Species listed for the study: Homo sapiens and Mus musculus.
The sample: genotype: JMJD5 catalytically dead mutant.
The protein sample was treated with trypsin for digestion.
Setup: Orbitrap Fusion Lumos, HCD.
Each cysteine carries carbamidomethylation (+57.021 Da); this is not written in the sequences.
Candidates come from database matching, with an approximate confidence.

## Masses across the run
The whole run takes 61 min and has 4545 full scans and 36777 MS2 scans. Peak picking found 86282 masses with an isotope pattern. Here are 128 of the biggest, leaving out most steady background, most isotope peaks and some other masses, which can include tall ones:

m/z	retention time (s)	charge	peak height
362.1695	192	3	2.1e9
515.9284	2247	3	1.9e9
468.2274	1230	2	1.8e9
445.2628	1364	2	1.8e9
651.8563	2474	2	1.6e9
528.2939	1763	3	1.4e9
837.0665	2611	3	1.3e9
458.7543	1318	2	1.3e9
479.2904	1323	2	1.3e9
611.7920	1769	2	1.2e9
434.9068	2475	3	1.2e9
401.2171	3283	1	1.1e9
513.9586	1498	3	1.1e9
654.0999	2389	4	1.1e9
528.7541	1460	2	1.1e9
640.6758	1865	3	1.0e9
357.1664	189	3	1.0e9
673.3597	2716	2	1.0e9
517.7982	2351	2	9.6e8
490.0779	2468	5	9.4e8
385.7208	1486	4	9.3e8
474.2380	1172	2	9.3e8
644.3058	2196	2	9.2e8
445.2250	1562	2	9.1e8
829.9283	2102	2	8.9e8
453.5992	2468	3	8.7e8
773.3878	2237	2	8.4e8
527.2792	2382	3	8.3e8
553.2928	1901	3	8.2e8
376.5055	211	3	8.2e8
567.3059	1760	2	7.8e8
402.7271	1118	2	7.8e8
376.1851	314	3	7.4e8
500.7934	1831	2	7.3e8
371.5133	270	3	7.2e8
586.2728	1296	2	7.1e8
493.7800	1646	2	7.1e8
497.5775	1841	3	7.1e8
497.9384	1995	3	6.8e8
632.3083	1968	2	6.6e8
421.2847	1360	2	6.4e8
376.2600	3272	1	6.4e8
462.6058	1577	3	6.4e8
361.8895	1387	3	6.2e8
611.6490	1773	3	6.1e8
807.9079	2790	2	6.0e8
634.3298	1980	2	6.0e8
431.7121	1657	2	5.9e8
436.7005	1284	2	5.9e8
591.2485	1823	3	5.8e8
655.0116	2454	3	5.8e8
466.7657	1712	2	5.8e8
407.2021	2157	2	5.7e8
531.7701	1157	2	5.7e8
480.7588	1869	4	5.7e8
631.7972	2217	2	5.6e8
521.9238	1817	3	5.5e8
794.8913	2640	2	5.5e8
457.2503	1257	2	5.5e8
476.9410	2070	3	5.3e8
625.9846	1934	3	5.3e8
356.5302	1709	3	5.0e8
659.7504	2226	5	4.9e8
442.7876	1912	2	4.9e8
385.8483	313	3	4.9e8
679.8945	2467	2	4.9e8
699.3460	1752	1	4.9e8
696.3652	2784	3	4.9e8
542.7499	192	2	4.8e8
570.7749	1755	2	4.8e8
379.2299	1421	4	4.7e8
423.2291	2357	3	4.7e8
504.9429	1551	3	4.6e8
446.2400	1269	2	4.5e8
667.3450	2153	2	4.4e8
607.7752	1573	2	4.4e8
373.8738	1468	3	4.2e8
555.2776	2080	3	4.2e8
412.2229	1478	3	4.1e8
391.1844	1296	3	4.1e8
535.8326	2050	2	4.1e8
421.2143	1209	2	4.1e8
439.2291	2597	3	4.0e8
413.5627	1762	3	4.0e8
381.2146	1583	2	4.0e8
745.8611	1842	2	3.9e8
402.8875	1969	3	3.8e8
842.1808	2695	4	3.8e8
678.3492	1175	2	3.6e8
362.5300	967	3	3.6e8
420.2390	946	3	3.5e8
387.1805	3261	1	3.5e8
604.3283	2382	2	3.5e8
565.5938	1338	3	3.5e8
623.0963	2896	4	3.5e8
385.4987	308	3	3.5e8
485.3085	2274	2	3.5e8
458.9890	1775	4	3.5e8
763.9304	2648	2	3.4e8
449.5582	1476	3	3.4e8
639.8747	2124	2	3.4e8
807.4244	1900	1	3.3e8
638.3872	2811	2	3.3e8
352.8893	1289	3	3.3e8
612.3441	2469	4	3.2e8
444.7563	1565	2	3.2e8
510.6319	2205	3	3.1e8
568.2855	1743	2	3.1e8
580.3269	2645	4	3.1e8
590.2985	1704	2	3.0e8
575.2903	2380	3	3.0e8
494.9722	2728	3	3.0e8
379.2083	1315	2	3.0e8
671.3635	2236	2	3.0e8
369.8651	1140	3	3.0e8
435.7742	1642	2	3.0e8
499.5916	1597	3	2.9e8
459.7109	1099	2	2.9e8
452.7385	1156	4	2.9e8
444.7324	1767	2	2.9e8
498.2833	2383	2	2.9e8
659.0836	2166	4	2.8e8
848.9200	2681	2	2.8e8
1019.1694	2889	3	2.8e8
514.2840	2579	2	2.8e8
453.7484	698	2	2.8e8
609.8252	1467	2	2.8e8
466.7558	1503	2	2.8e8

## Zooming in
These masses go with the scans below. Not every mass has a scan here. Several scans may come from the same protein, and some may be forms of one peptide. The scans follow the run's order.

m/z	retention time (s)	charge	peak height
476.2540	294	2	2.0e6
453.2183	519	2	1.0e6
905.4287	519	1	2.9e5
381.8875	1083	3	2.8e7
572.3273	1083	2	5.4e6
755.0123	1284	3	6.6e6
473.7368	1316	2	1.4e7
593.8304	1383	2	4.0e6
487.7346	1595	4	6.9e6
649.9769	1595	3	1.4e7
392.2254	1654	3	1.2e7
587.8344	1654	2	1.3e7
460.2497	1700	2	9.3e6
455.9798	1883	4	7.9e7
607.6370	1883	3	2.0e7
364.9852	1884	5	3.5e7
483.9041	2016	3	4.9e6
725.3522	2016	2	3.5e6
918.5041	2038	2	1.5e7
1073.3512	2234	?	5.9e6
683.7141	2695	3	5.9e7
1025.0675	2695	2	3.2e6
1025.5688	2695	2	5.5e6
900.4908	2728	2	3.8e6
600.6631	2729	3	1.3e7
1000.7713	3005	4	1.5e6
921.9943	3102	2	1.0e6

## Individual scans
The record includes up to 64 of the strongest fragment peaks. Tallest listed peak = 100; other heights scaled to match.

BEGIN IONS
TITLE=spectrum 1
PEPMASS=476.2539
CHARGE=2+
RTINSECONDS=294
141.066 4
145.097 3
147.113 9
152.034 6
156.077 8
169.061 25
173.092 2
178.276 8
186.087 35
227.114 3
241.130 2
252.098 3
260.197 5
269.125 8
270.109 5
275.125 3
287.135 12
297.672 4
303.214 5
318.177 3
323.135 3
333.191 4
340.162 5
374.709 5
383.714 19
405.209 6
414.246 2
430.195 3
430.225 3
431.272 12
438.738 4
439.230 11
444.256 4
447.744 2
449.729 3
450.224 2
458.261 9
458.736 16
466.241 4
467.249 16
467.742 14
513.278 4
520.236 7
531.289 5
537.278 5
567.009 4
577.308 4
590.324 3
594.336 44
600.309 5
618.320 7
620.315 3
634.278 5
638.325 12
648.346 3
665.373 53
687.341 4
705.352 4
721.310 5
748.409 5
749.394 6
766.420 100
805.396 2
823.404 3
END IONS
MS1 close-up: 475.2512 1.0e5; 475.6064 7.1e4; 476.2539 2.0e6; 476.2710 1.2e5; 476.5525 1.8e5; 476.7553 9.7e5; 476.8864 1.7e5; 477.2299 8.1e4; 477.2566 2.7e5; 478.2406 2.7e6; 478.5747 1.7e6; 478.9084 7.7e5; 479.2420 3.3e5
Annotation: 147.11 y1, 303.21 y2, 431.27 y3, 594.34 y4, 297.67 y4++, 665.37 y5, 333.19 y5++, 766.42 y6, 383.71 y6++, 447.74 y7++, 186.09 b2, 287.14 b3, 805.40 b7, 414.25 y3-NH3, 577.31 y4-NH3, 648.35 y5-NH3, 748.41 y6-H2O, 749.39 y6-NH3, 374.71 y6-H2O++, 438.74 y7-H2O++, 439.23 y7-NH3++, 169.06 b2-NH3, 269.13 b3-H2O, 270.11 b3-NH3, 340.16 b4-H2O, 467.25 parent-H2O++, 467.74 parent-NH3++, 145.10 int. TA-CO, 173.09 int. TA
Possible peptides:
1) GQTAYQRK | 99%
From: Zinc finger MYM-type protein 2 (ZMYM2, Q9UBW7) (or a close relative)
Looks chimeric with: SRLSSSSSNDSGNK/3 at m/z 475.89, with 318.18 y3, 405.21 y4, 444.26 b4, 520.24 y5, 531.29 b5, 618.32 b6, 634.28 y6, 705.35 b7, 721.31 y7

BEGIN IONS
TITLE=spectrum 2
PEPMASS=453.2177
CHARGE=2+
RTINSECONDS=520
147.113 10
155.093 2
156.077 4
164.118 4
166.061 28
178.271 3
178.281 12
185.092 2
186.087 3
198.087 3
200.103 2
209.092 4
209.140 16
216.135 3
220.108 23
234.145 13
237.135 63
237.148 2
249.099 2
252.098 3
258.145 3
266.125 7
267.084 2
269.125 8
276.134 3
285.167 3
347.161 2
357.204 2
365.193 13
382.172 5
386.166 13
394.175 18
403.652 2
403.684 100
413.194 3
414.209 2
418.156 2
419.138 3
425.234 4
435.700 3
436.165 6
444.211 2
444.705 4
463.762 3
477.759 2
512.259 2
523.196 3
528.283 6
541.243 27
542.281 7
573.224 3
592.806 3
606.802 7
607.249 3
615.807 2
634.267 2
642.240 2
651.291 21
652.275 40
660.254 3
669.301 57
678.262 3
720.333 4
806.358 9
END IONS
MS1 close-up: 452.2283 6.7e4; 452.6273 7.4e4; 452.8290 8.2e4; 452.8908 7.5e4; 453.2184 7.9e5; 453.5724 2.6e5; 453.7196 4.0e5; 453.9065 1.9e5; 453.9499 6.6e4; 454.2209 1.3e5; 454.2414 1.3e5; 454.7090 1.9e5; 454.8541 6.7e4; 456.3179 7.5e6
Annotation: 147.11 y1, 234.15 y2, 394.18 y3, 541.24 y4, 669.30 y5, 806.36 y6, 403.68 y6++, 237.14 b2, 365.19 b3, 512.26 b4, 216.14 y2-H2O, 651.29 y5-H2O, 652.28 y5-NH3, 209.14 a2, 444.21 parent-H2O++, 444.71 parent-NH3++, 266.13 int. HQ, 276.13 int. QF, 413.19 int. HQF, 436.17 int. QFC, 523.20 int. QFCS, 573.22 int. HQFC
Possible peptides:
1) VHQFCSK | 99%
From: Zinc finger MYM-type protein 2 (ZMYM2, Q9UBW7)

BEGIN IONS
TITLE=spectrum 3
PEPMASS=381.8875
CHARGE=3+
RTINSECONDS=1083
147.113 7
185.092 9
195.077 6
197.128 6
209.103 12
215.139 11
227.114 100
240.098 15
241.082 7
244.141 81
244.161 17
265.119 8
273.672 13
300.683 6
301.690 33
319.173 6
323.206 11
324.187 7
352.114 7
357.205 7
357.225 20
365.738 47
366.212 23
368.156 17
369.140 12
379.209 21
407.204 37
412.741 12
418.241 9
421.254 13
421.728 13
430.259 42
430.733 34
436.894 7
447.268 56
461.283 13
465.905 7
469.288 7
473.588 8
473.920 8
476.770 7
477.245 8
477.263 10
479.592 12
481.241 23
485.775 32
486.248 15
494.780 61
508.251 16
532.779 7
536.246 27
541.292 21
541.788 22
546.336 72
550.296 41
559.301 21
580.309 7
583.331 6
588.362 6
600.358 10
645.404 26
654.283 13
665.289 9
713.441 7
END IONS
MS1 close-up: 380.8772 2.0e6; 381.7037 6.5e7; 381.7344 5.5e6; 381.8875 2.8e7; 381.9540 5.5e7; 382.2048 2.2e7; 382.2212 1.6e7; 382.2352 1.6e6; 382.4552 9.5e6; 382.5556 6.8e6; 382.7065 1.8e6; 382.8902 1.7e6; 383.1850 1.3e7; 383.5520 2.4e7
Annotation: 147.11 y1, 447.27 y4, 546.34 y5, 273.67 y5++, 645.40 y6, 323.21 y6++, 240.10 b2-NH3, 368.16 b3-H2O, 369.14 b3-NH3, 481.24 b4-H2O, 580.31 b5-H2O
Possible peptides:
1) QQEIVVSRGK | 90%
From: Splicing factor 3B subunit 3 (SF3B3, Q15393)

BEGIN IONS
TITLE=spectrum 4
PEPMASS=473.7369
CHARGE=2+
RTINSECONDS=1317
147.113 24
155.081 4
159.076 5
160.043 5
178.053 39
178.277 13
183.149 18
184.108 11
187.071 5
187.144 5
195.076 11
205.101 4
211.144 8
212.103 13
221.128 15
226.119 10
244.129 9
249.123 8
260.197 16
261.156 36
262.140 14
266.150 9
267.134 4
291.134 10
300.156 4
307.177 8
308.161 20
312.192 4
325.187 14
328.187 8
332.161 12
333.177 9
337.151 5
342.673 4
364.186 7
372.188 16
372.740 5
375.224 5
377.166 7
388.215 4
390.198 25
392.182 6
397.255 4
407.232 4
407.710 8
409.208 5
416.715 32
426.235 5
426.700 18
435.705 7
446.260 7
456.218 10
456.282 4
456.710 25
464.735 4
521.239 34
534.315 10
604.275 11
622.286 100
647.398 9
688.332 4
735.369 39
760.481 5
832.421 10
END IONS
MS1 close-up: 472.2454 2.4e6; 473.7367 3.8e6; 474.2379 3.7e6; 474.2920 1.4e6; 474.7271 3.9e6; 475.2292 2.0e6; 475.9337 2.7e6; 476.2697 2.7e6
Annotation: 147.11 y1, 261.16 y2, 390.20 y3, 521.24 y4, 622.29 y5, 735.37 y6, 832.42 y7, 416.72 y7++, 212.10 b2, 325.19 b3, 426.24 b4, 244.13 y2-NH3, 372.19 y3-H2O, 604.28 y5-H2O, 407.71 y7-H2O++, 195.08 b2-NH3, 307.18 b3-H2O, 308.16 b3-NH3, 409.21 b4-NH3, 184.11 a2, 464.74 parent-H2O++, 183.15 int. PL-CO, 211.14 int. PL, 312.19 int. PLT
Possible peptides:
1) NPLTMENK | 99%
From: Zinc finger MYM-type protein 2 (ZMYM2, Q9UBW7)

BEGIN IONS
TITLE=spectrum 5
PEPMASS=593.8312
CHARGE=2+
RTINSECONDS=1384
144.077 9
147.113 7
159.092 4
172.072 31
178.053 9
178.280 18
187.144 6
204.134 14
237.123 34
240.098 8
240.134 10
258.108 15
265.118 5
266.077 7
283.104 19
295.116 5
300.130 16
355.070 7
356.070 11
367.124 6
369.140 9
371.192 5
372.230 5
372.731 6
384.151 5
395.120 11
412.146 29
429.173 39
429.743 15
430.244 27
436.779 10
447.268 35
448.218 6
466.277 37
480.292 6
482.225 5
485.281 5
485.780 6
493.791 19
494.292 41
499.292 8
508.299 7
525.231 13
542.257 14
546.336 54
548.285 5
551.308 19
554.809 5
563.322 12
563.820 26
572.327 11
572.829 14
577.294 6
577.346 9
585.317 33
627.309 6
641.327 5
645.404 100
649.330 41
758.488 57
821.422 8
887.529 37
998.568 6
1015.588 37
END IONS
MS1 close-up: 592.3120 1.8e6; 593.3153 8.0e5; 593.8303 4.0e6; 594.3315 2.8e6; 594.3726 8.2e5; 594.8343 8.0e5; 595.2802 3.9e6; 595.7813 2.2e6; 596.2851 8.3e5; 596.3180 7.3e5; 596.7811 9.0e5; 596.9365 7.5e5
Relative to scan 3, this peptide measures about 43.01 Da heavier. Shared peaks include that scan's y1, y4, y5 and y6.
Annotation: 147.11 y1, 204.13 y2, 447.27 y4, 546.34 y5, 645.40 y6, 758.49 y7, 887.53 y8, 1015.59 y9, 508.30 y9++, 172.07 b1, 300.13 b2, 429.17 b3, 542.26 b4, 641.33 b5, 430.24 y4-NH3, 998.57 y9-NH3, 499.29 y9-H2O++, 283.10 b2-NH3, 412.15 b3-NH3, 525.23 b4-NH3, 144.08 a1, 585.32 parent-NH3++, 240.10 int. QE-H2O, 258.11 int. QE, 371.19 int. QEI
Possible peptides:
1) [Carbamyl]-QQEIVVSRGK | 90%
From: Splicing factor 3B subunit 3 (SF3B3, Q15393)

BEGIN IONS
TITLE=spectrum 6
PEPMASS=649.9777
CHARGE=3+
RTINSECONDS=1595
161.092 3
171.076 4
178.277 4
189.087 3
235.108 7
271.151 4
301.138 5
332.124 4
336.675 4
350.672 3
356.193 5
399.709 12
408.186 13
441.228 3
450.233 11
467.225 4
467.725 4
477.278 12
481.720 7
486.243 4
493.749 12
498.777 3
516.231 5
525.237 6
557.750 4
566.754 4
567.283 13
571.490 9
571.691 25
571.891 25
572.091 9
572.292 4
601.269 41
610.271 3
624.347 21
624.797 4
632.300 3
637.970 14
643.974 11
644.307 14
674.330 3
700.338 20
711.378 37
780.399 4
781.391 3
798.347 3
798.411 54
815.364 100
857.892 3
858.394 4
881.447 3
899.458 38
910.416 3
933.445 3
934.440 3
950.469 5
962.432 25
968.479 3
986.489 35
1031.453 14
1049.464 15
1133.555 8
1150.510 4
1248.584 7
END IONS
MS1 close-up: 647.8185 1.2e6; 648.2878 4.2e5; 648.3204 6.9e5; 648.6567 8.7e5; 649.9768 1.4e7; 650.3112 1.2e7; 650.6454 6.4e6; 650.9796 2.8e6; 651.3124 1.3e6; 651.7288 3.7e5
Annotation: 477.28 y4, 624.35 y5, 711.38 y6, 356.19 y6++, 798.41 y7, 399.71 y7++, 899.46 y8, 450.23 y8++, 986.49 y9, 493.75 y9++, 1133.56 y10, 567.28 y10++, 1248.58 y11, 624.80 y11++, 674.33 y12++, 271.15 b2, 486.24 b4, 601.27 b5, 301.14 b5++, 700.34 b6, 350.67 b6++, 815.36 b7, 408.19 b7++, 962.43 b8, 481.72 b8++, 1049.46 b9, 525.24 b9++, 1150.51 b10, 857.89 b15++, 780.40 y7-H2O, 781.39 y7-NH3, 881.45 y8-H2O, 441.23 y8-H2O++, 968.48 y9-H2O, 1031.45 b9-H2O, 516.23 b9-H2O++, 566.75 b10-H2O++, 610.27 b11-H2O++, 934.44 a8, 643.97 parent-H2O+++, 644.31 parent-NH3+++, 161.09 int. ST-CO, 171.08 int. ST-H2O, 189.09 int. ST, 235.11 int. FS, 858.39 b15++ isotope
Possible peptides:
1) NRTNDVDFSTSSFSRSK | 90%
2) RNTNDVDFSTSSFSRSK | 5%
The order of two neighbouring residues is in doubt.
From: Zinc finger MYM-type protein 2 (ZMYM2, Q9UBW7)

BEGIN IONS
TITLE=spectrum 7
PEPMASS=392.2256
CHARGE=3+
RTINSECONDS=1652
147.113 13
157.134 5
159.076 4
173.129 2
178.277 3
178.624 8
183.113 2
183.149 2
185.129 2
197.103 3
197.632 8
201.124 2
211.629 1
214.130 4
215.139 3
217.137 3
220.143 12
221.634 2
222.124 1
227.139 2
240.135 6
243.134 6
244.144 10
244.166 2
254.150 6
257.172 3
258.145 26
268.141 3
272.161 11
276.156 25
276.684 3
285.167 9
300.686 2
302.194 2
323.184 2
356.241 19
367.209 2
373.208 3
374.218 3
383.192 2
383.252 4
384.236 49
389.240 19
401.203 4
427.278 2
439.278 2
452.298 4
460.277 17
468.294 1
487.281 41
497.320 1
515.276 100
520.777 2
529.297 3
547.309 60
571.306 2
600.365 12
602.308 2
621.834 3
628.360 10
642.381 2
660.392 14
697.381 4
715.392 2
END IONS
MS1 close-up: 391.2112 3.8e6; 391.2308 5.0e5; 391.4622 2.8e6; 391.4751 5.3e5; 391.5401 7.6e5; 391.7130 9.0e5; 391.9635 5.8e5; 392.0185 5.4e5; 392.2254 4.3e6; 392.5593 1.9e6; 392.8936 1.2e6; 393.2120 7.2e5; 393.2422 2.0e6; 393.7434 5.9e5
Annotation: 147.11 y1, 276.16 y2, 389.24 y3, 460.28 y4, 547.31 y5, 660.39 y6, 214.13 b2, 285.17 b3, 384.24 b4, 515.28 b5, 258.15 b5++, 628.36 b6, 715.39 b7, 221.63 y4-H2O++, 529.30 y5-H2O, 642.38 y6-H2O, 197.10 b2-NH3, 268.14 b3-NH3, 367.21 b4-NH3, 697.38 b7-H2O, 257.17 a3, 356.24 a4, 487.28 a5, 600.37 a6, 157.13 int. AI-CO, 159.08 int. SA, 173.13 int. IS-CO, 183.11 int. IS-H2O, 185.13 int. AI, 201.12 int. IS, 215.14 int. IE-CO, 243.13 int. IE, 254.15 int. ISA-H2O, 272.16 int. ISA, 401.20 int. SAIE
Possible peptides:
1) GRAVMISAIEK | 99%
From: Splicing factor 3B subunit 3 (SF3B3, Q15393)

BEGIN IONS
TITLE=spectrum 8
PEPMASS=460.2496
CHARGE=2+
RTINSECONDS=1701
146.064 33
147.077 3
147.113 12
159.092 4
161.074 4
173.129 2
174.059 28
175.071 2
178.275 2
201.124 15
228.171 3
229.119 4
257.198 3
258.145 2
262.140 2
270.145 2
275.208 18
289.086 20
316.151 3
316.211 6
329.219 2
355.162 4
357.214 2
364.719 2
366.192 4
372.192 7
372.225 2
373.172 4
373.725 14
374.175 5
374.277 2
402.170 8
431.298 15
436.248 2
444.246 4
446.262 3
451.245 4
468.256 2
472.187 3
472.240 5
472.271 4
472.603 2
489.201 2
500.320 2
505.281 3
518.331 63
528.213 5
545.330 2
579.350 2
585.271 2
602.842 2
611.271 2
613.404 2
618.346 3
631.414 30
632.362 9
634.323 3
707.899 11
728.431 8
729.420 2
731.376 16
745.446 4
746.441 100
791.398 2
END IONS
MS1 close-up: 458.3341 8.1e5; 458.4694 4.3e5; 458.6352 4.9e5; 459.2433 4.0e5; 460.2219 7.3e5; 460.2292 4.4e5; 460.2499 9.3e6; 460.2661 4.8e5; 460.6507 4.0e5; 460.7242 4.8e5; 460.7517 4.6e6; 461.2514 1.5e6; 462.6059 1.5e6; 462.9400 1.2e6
Annotation: 147.11 y1, 275.21 y2, 374.28 y3, 431.30 y4, 518.33 y5, 631.41 y6, 316.21 y6++, 746.44 y7, 373.73 y7++, 174.06 b1, 289.09 b2, 402.17 b3, 489.20 b4, 257.20 y2-H2O, 500.32 y5-H2O, 613.40 y6-H2O, 728.43 y7-H2O, 729.42 y7-NH3, 364.72 y7-H2O++, 528.21 b5-H2O, 146.06 a1, 374.18 a3, 451.25 parent-H2O++, 173.13 int. LS-CO, 201.12 int. LS, 228.17 int. VK, 229.12 int. DL, 258.15 int. LSG, 316.15 int. DLS, 357.21 int. LSGV, 372.23 int. SGVK, 373.17 int. DLSG
Possible peptides:
1) [Acetyl]-MDLSGVKK | 99%
From: RNA-binding protein with serine-rich domain 1 (RNPS1, Q15287)

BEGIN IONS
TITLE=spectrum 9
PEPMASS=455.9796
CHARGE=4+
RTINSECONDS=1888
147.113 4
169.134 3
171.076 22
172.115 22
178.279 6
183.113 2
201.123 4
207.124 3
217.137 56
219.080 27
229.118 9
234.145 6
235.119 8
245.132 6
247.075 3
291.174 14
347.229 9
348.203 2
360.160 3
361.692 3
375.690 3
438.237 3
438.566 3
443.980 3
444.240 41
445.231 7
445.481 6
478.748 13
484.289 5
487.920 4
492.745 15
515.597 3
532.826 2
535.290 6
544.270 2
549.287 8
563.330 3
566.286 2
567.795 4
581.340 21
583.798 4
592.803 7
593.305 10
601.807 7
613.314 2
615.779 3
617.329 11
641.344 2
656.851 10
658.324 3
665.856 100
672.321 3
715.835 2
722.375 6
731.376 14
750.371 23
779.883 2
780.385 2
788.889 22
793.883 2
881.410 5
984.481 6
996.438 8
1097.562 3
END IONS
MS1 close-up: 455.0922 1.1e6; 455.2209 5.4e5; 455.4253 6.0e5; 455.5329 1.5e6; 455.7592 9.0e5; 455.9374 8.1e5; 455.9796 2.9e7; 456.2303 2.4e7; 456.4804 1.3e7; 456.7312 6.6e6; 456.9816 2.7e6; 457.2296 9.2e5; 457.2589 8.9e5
Annotation: 147.11 y1, 234.15 y2, 347.23 y3, 484.29 y4, 581.34 y5, 291.17 y5++, 567.80 y9++, 617.33 y10++, 665.86 y11++, 444.24 y11+++, 731.38 y12++, 487.92 y12+++, 788.89 y13++, 245.13 b2, 360.16 b3, 563.33 y5-H2O, 656.85 y11-H2O++, 722.38 y12-H2O++, 779.88 y13-H2O++, 217.14 a2, 183.11 int. LS-H2O, 201.12 int. LS, 207.12 int. HP-CO, 219.08 int. DM-CO, 229.12 int. ID, 235.12 int. HP, 247.08 int. DM, 348.20 int. PHL, 613.31 int. PVERM, 750.37 int. PVERMH, 780.39 y13-H2O++ isotope
Possible peptides:
1) MIDMPVERMHPHLSK | 99%
From: RNA-binding protein with serine-rich domain 1 (RNPS1, Q15287)

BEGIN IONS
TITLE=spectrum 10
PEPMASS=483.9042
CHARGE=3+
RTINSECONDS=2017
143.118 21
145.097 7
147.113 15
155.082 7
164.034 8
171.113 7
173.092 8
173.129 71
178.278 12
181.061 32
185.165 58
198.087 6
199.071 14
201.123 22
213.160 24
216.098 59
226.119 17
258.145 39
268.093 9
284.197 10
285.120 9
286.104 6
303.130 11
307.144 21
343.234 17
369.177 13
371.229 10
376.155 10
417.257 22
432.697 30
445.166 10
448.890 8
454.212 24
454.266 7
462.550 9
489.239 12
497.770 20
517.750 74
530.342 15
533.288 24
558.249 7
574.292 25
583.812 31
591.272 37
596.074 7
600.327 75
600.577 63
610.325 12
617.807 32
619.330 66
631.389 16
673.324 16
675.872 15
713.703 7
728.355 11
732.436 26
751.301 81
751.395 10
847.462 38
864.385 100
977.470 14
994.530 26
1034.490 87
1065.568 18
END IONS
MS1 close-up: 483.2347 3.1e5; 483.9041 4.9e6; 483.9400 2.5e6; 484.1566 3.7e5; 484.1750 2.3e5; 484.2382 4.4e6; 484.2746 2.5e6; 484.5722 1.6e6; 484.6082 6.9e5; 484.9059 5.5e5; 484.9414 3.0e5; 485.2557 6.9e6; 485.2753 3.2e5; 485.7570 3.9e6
Annotation: 147.11 y1, 307.14 y2, 454.21 y3, 591.27 y4, 751.30 y5, 376.16 y5++, 864.39 y6, 432.70 y6++, 977.47 y7, 489.24 y7++, 1034.49 y8, 517.75 y8++, 574.29 y9++, 617.81 y10++, 216.10 b2, 303.13 b3, 673.32 y11-NH3++, 198.09 b2-H2O, 199.07 b2-NH3, 285.12 b3-H2O, 286.10 b3-NH3, 143.12 int. LG-CO, 171.11 int. LG, 173.13 int. SL-CO, 201.12 int. SL, 258.15 int. SLG, 284.20 int. LGI, 371.23 int. SLGI, 445.17 int. CHF, 558.25 int. ICHF
Possible peptides:
1) SQSLGIICHFCK | 99%
From: Zinc finger MYM-type protein 2 (ZMYM2, Q9UBW7)

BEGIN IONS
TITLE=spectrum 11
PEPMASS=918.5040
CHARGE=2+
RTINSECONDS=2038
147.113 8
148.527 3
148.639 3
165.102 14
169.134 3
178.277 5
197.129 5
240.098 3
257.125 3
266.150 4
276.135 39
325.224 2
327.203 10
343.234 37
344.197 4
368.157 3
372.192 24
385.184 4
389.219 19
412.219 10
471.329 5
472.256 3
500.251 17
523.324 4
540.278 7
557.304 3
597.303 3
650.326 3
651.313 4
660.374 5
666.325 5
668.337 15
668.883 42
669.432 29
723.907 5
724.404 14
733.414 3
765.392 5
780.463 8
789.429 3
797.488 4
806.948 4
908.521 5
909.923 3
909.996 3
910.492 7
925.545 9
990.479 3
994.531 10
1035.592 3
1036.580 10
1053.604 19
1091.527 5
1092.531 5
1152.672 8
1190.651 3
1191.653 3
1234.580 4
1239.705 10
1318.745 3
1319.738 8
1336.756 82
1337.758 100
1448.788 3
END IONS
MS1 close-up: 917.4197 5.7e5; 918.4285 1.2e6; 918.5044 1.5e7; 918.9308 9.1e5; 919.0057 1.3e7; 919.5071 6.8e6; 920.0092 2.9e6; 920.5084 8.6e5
Annotation: 147.11 y1, 343.23 y3, 471.33 y4, 669.43 y6, 797.49 y7, 925.55 y8, 1053.60 y9, 1152.67 y10, 1239.71 y11, 1336.76 y12, 668.88 y12++, 372.19 b3, 500.25 b4, 597.30 b5, 325.22 y3-H2O, 780.46 y7-NH3, 908.52 y8-NH3, 1035.59 y9-H2O, 1036.58 y9-NH3, 1318.75 y12-H2O, 1319.74 y12-NH3, 660.37 y12-NH3++, 723.91 y13-H2O++, 724.40 y13-NH3++, 666.33 b6-H2O, 765.39 b7-H2O, 197.13 a2, 344.20 a3, 472.26 a4, 910.00 parent-NH3++, 257.13 int. QQ, 276.14 int. FQ, 327.20 int. PTK, 385.18 int. QQQ, 389.22 int. IFQ, 412.22 int. QPSV, 523.32 int. PTKPV, 540.28 int. PSVQQ, 668.34 int. PSVQQQ, 1337.76 y12 isotope
Possible peptides:
1) [Gln->pyro-Glu]-QIFQPSVQQQPTKPVK | 99%
From: Zinc finger MYM-type protein 2 (ZMYM2, Q9UBW7)

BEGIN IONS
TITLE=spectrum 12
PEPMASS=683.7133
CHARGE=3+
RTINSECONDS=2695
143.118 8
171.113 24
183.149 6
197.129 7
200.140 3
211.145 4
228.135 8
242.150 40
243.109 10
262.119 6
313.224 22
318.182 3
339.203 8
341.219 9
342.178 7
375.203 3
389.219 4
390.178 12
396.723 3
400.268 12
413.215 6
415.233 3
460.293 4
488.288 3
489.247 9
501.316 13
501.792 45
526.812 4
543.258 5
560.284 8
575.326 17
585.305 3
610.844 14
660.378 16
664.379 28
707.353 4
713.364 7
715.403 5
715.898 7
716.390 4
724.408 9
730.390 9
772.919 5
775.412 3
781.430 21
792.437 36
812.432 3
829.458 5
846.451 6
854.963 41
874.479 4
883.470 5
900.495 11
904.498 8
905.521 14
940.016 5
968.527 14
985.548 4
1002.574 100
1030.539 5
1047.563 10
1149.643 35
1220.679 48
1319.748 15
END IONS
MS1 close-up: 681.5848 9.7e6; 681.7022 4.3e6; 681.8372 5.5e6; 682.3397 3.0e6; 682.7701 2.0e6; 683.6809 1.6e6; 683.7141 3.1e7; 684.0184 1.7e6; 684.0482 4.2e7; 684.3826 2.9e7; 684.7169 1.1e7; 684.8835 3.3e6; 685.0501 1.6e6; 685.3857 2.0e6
Annotation: 400.27 y3, 501.32 y4, 664.38 y5, 792.44 y6, 396.72 y6++, 905.52 y7, 1002.57 y8, 501.79 y8++, 1149.64 y9, 575.33 y9++, 1220.68 y10, 610.84 y10++, 1319.75 y11, 660.38 y11++, 724.41 y12++, 781.43 y13++, 854.96 y14++, 904.50 y15++, 940.02 y16++, 968.53 y17++, 171.11 b2, 242.15 b3, 341.22 b4, 488.29 b5, 730.39 b7, 829.46 b8, 900.50 b9, 1047.56 b10, 775.41 y6-NH3, 985.55 y8-NH3, 715.40 y12-H2O++, 715.90 y12-NH3++, 772.92 y13-NH3++, 846.45 y14-NH3++, 585.31 b6-NH3, 713.36 b7-NH3, 812.43 b8-NH3, 883.47 b9-NH3, 1030.54 b10-NH3, 143.12 a2, 313.22 a4, 460.29 a5, 183.15 int. PL-CO, 200.14 int. QV-CO, 211.15 int. PL, 228.14 int. QV, 243.11 int. NQ, 262.12 int. FN, 318.18 int. AVF, 339.20 int. PLQ, 342.18 int. NQV, 375.20 int. GAVF, 390.18 int. FNQ, 413.22 int. NQVA, 415.23 int. VAFP, 489.25 int. VFNQ
Possible peptides:
1) LGAVFNQVAFPLQYTPRK | 99%
From: Splicing factor 3B subunit 3 (SF3B3, Q15393)

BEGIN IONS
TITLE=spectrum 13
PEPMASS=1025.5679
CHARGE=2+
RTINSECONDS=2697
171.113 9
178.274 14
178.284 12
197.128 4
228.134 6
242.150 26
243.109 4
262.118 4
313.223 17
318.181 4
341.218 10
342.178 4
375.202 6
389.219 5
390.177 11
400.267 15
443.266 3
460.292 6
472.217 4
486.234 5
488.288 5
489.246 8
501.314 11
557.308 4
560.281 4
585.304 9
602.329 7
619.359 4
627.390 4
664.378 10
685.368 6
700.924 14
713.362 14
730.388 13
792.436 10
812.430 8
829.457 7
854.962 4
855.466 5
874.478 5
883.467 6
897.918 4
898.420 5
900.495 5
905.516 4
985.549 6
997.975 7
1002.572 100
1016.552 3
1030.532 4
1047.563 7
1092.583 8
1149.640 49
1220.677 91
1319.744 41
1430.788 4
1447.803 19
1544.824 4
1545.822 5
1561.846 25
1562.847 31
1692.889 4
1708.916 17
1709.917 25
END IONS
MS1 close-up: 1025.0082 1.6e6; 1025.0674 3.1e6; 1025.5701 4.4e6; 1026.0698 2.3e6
Annotation: 400.27 y3, 501.31 y4, 664.38 y5, 792.44 y6, 905.52 y7, 1002.57 y8, 1149.64 y9, 1220.68 y10, 1319.74 y11, 1447.80 y12, 1561.85 y13, 1708.92 y14, 854.96 y14++, 171.11 b2, 242.15 b3, 341.22 b4, 488.29 b5, 602.33 b6, 730.39 b7, 829.46 b8, 900.50 b9, 1047.56 b10, 985.55 y8-NH3, 1430.79 y12-NH3, 1544.82 y13-NH3, 585.30 b6-NH3, 713.36 b7-NH3, 812.43 b8-NH3, 883.47 b9-NH3, 1030.53 b10-NH3, 313.22 a4, 460.29 a5, 1016.55 parent-NH3++, 228.13 int. QV, 243.11 int. NQ, 262.12 int. FN, 318.18 int. AVF, 342.18 int. NQV, 375.20 int. GAVF, 390.18 int. FNQ, 489.25 int. VFNQ, 855.47 y14++ isotope, 1545.82 y13-NH3 isotope, 1562.85 y13 isotope, 1709.92 y14 isotope
Possible peptides:
1) LGAVFNQVAFPLQYTPRK at M+1 | 99%
From: Splicing factor 3B subunit 3 (SF3B3, Q15393)

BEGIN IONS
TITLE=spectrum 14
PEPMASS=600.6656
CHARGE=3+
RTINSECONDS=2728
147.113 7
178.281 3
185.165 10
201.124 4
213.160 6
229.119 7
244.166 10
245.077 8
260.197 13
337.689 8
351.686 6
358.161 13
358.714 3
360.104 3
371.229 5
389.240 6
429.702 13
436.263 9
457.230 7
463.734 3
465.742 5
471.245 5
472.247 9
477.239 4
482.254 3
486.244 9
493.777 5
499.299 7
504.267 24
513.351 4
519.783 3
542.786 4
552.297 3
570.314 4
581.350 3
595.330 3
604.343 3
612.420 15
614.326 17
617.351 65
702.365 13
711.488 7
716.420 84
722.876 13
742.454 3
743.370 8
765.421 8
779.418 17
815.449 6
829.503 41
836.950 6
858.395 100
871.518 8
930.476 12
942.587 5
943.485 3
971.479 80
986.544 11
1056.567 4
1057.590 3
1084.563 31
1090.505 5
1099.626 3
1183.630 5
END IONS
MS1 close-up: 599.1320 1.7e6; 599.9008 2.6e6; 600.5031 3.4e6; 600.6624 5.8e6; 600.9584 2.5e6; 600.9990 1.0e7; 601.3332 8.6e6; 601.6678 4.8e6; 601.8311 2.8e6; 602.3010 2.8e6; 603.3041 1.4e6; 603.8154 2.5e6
Annotation: 147.11 y1, 260.20 y2, 389.24 y3, 504.27 y4, 617.35 y5, 716.42 y6, 358.71 y6++, 829.50 y7, 942.59 y8, 499.30 b4, 614.33 b5, 743.37 b6, 858.40 b7, 429.70 b7++, 971.48 b8, 486.24 b8++, 1084.56 b9, 542.79 b9++, 1183.63 b10, 371.23 y3-H2O, 477.24 b8-H2O++, 943.49 a8, 1056.57 a9, 185.17 int. LV-CO, 201.12 int. LD-CO, 213.16 int. LV, 229.12 int. LD, 245.08 int. DE, 358.16 int. LDE, 360.10 int. DED, 457.23 int. VLDE, 471.25 int. EDLL
Possible peptides:
1) TRQLDEDLLVLDELK | 99%
From: Zinc finger MYM-type protein 2 (ZMYM2, Q9UBW7)

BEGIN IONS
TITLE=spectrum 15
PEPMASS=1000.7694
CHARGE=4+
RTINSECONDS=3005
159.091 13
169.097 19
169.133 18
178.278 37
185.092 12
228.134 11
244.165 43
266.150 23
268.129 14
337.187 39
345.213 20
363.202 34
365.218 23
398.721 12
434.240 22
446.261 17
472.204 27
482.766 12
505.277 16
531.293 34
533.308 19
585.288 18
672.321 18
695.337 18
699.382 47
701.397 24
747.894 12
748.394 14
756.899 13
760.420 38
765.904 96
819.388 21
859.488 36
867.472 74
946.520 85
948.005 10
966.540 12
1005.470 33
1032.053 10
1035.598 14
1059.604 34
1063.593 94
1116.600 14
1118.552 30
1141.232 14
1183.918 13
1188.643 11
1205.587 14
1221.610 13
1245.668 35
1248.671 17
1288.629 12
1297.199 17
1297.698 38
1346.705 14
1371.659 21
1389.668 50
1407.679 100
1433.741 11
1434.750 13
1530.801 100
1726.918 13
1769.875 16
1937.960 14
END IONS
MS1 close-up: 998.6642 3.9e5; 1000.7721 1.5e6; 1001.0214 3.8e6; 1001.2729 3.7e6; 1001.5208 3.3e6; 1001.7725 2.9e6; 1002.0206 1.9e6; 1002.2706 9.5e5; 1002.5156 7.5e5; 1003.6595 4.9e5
Annotation: 244.17 y2, 345.21 y3, 446.26 y4, 760.42 y7, 859.49 y8, 946.52 y9, 1059.60 y10, 1188.64 y11, 1245.67 y12, 1346.71 y13, 1433.74 y14, 1530.80 y15, 765.90 y15++, 1726.92 y17, 948.01 y19++, 1032.05 y21++, 1248.67 y26++, 1297.20 y27++, 672.32 b6, 819.39 b7, 1005.47 b8, 1118.55 b9, 1205.59 b10, 1407.68 b12, 1769.88 b16, 1937.96 b18, 756.90 y15-H2O++, 1288.63 b11-H2O, 1389.67 b12-H2O, 695.34 b12-H2O++, 169.10 int. PA, 185.09 int. PS, 266.15 int. PPA, 337.19 int. PAPA, 363.20 int. PPPA, 365.22 int. PAPV, 434.24 int. PPAPA, 472.20 int. PSTGE, 505.28 int. PAPAPA, 531.29 int. PPPAPA, 533.31 int. PAPAPV, 585.29 int. PSTGEL, 159.09 immonium W, 1297.70 y27++ isotope, 1434.75 y14 isotope
Possible peptides:
1) KAEDLDFWLSTTPPPAPAPAPAPVPSTGELSVNTVTTPK | 99%
From: Isoform 5 of AP-3 complex subunit delta-1 (AP3D1, O14617-5)

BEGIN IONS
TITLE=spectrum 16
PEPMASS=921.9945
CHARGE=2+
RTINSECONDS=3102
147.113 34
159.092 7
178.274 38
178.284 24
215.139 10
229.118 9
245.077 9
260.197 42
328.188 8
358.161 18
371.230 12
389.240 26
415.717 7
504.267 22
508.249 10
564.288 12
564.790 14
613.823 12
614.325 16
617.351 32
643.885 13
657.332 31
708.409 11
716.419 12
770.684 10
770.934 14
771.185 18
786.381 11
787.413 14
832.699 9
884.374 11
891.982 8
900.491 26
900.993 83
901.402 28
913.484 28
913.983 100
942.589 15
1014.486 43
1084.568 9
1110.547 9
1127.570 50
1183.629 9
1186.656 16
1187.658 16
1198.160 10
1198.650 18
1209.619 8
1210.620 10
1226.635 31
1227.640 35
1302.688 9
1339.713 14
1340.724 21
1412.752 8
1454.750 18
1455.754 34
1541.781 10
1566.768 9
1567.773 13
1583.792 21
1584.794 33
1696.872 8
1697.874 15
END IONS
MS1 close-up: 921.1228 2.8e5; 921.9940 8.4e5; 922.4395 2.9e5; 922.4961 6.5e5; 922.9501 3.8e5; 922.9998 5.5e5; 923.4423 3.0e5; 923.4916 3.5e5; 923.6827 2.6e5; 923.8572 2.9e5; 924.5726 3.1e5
Annotation: 147.11 y1, 260.20 y2, 389.24 y3, 504.27 y4, 617.35 y5, 716.42 y6, 942.59 y8, 1186.66 y10, 657.33 b5, 786.38 b6, 901.40 b7, 1014.49 b8, 1127.57 b9, 564.29 b9++, 1226.64 b10, 613.82 b10++, 1339.71 b11, 1454.75 b12, 1583.79 b13, 1696.87 b14, 371.23 y3-H2O, 884.37 b7-NH3, 1110.55 b9-NH3, 1209.62 b10-NH3, 1566.77 b13-NH3, 1198.65 a10, 913.48 parent-NH3++, 229.12 int. LD, 245.08 int. DE, 328.19 int. VLD, 358.16 int. LDE, 564.79 b9++ isotope, 614.33 b10++ isotope, 1187.66 y10 isotope, 1210.62 b10-NH3 isotope, 1227.64 b10 isotope, 1340.72 b11 isotope, 1567.77 b13-NH3 isotope, 1584.79 b13 isotope, 1697.87 b14 isotope
Possible peptides:
1) [Carbamyl]-TRQLDEDLLVLDELK | 45%
From: Zinc finger MYM-type protein 2 (ZMYM2, Q9UBW7), if the peptide is right

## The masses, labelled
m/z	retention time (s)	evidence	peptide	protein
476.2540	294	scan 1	GQTAYQRK	ZMYM2 (or a close relative)
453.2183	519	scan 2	VHQFCSK	ZMYM2
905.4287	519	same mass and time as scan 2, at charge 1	VHQFCSK	ZMYM2
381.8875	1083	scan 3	QQEIVVSRGK	SF3B3
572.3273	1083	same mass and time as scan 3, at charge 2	QQEIVVSRGK	SF3B3
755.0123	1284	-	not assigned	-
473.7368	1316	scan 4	NPLTMENK	ZMYM2
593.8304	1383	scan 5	[Carbamyl]-QQEIVVSRGK	SF3B3
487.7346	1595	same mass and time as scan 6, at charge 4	NRTNDVDFSTSSFSRSK	ZMYM2
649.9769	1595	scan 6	NRTNDVDFSTSSFSRSK	ZMYM2
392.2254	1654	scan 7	GRAVMISAIEK	SF3B3
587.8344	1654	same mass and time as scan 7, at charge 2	GRAVMISAIEK	SF3B3
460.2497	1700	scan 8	[Acetyl]-MDLSGVKK	RNPS1
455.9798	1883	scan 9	MIDMPVERMHPHLSK	RNPS1
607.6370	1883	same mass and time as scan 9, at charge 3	MIDMPVERMHPHLSK	RNPS1
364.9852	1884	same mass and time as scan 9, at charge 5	MIDMPVERMHPHLSK	RNPS1
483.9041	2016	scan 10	SQSLGIICHFCK	ZMYM2
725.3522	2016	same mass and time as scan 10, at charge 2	SQSLGIICHFCK	ZMYM2
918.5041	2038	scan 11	[Gln->pyro-Glu]-QIFQPSVQQQPTKPVK	ZMYM2
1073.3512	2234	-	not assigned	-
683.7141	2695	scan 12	LGAVFNQVAFPLQYTPRK	SF3B3
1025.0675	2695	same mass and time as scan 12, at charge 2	LGAVFNQVAFPLQYTPRK	SF3B3
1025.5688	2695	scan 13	LGAVFNQVAFPLQYTPRK at M+1	SF3B3
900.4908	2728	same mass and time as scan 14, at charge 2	TRQLDEDLLVLDELK	ZMYM2
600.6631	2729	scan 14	TRQLDEDLLVLDELK	ZMYM2
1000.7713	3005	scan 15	KAEDLDFWLSTTPPPAPAPAPAPVPSTGELSVNTVTTPK	AP3D1
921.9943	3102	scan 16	[Carbamyl]-TRQLDEDLLVLDELK (only a guess)	ZMYM2, if the peptide is right

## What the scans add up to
- Scans 1, 2, 4, 6, 10, 11 and 14: 7 peptides of Zinc finger MYM-type protein 2 (ZMYM2, Q9UBW7). These scans cover residues 148-164, 313-328, 341-348, 577-588, 659-665, 1085-1099 and 1250-1257 of its 1377 residues. 1 of the peptides could also come from a close relative. Scan 16 may belong here too.
- Scans 3, 5, 7, 12 and 13: 3 peptides of Splicing factor 3B subunit 3 (SF3B3, Q15393). These scans cover residues 27-36, 127-137 and 770-787 of its 1217 residues.
- Scans 8 and 9: 2 peptides of RNA-binding protein with serine-rich domain 1 (RNPS1, Q15287). These scans cover residues 1-8 and 189-203 of its 305 residues.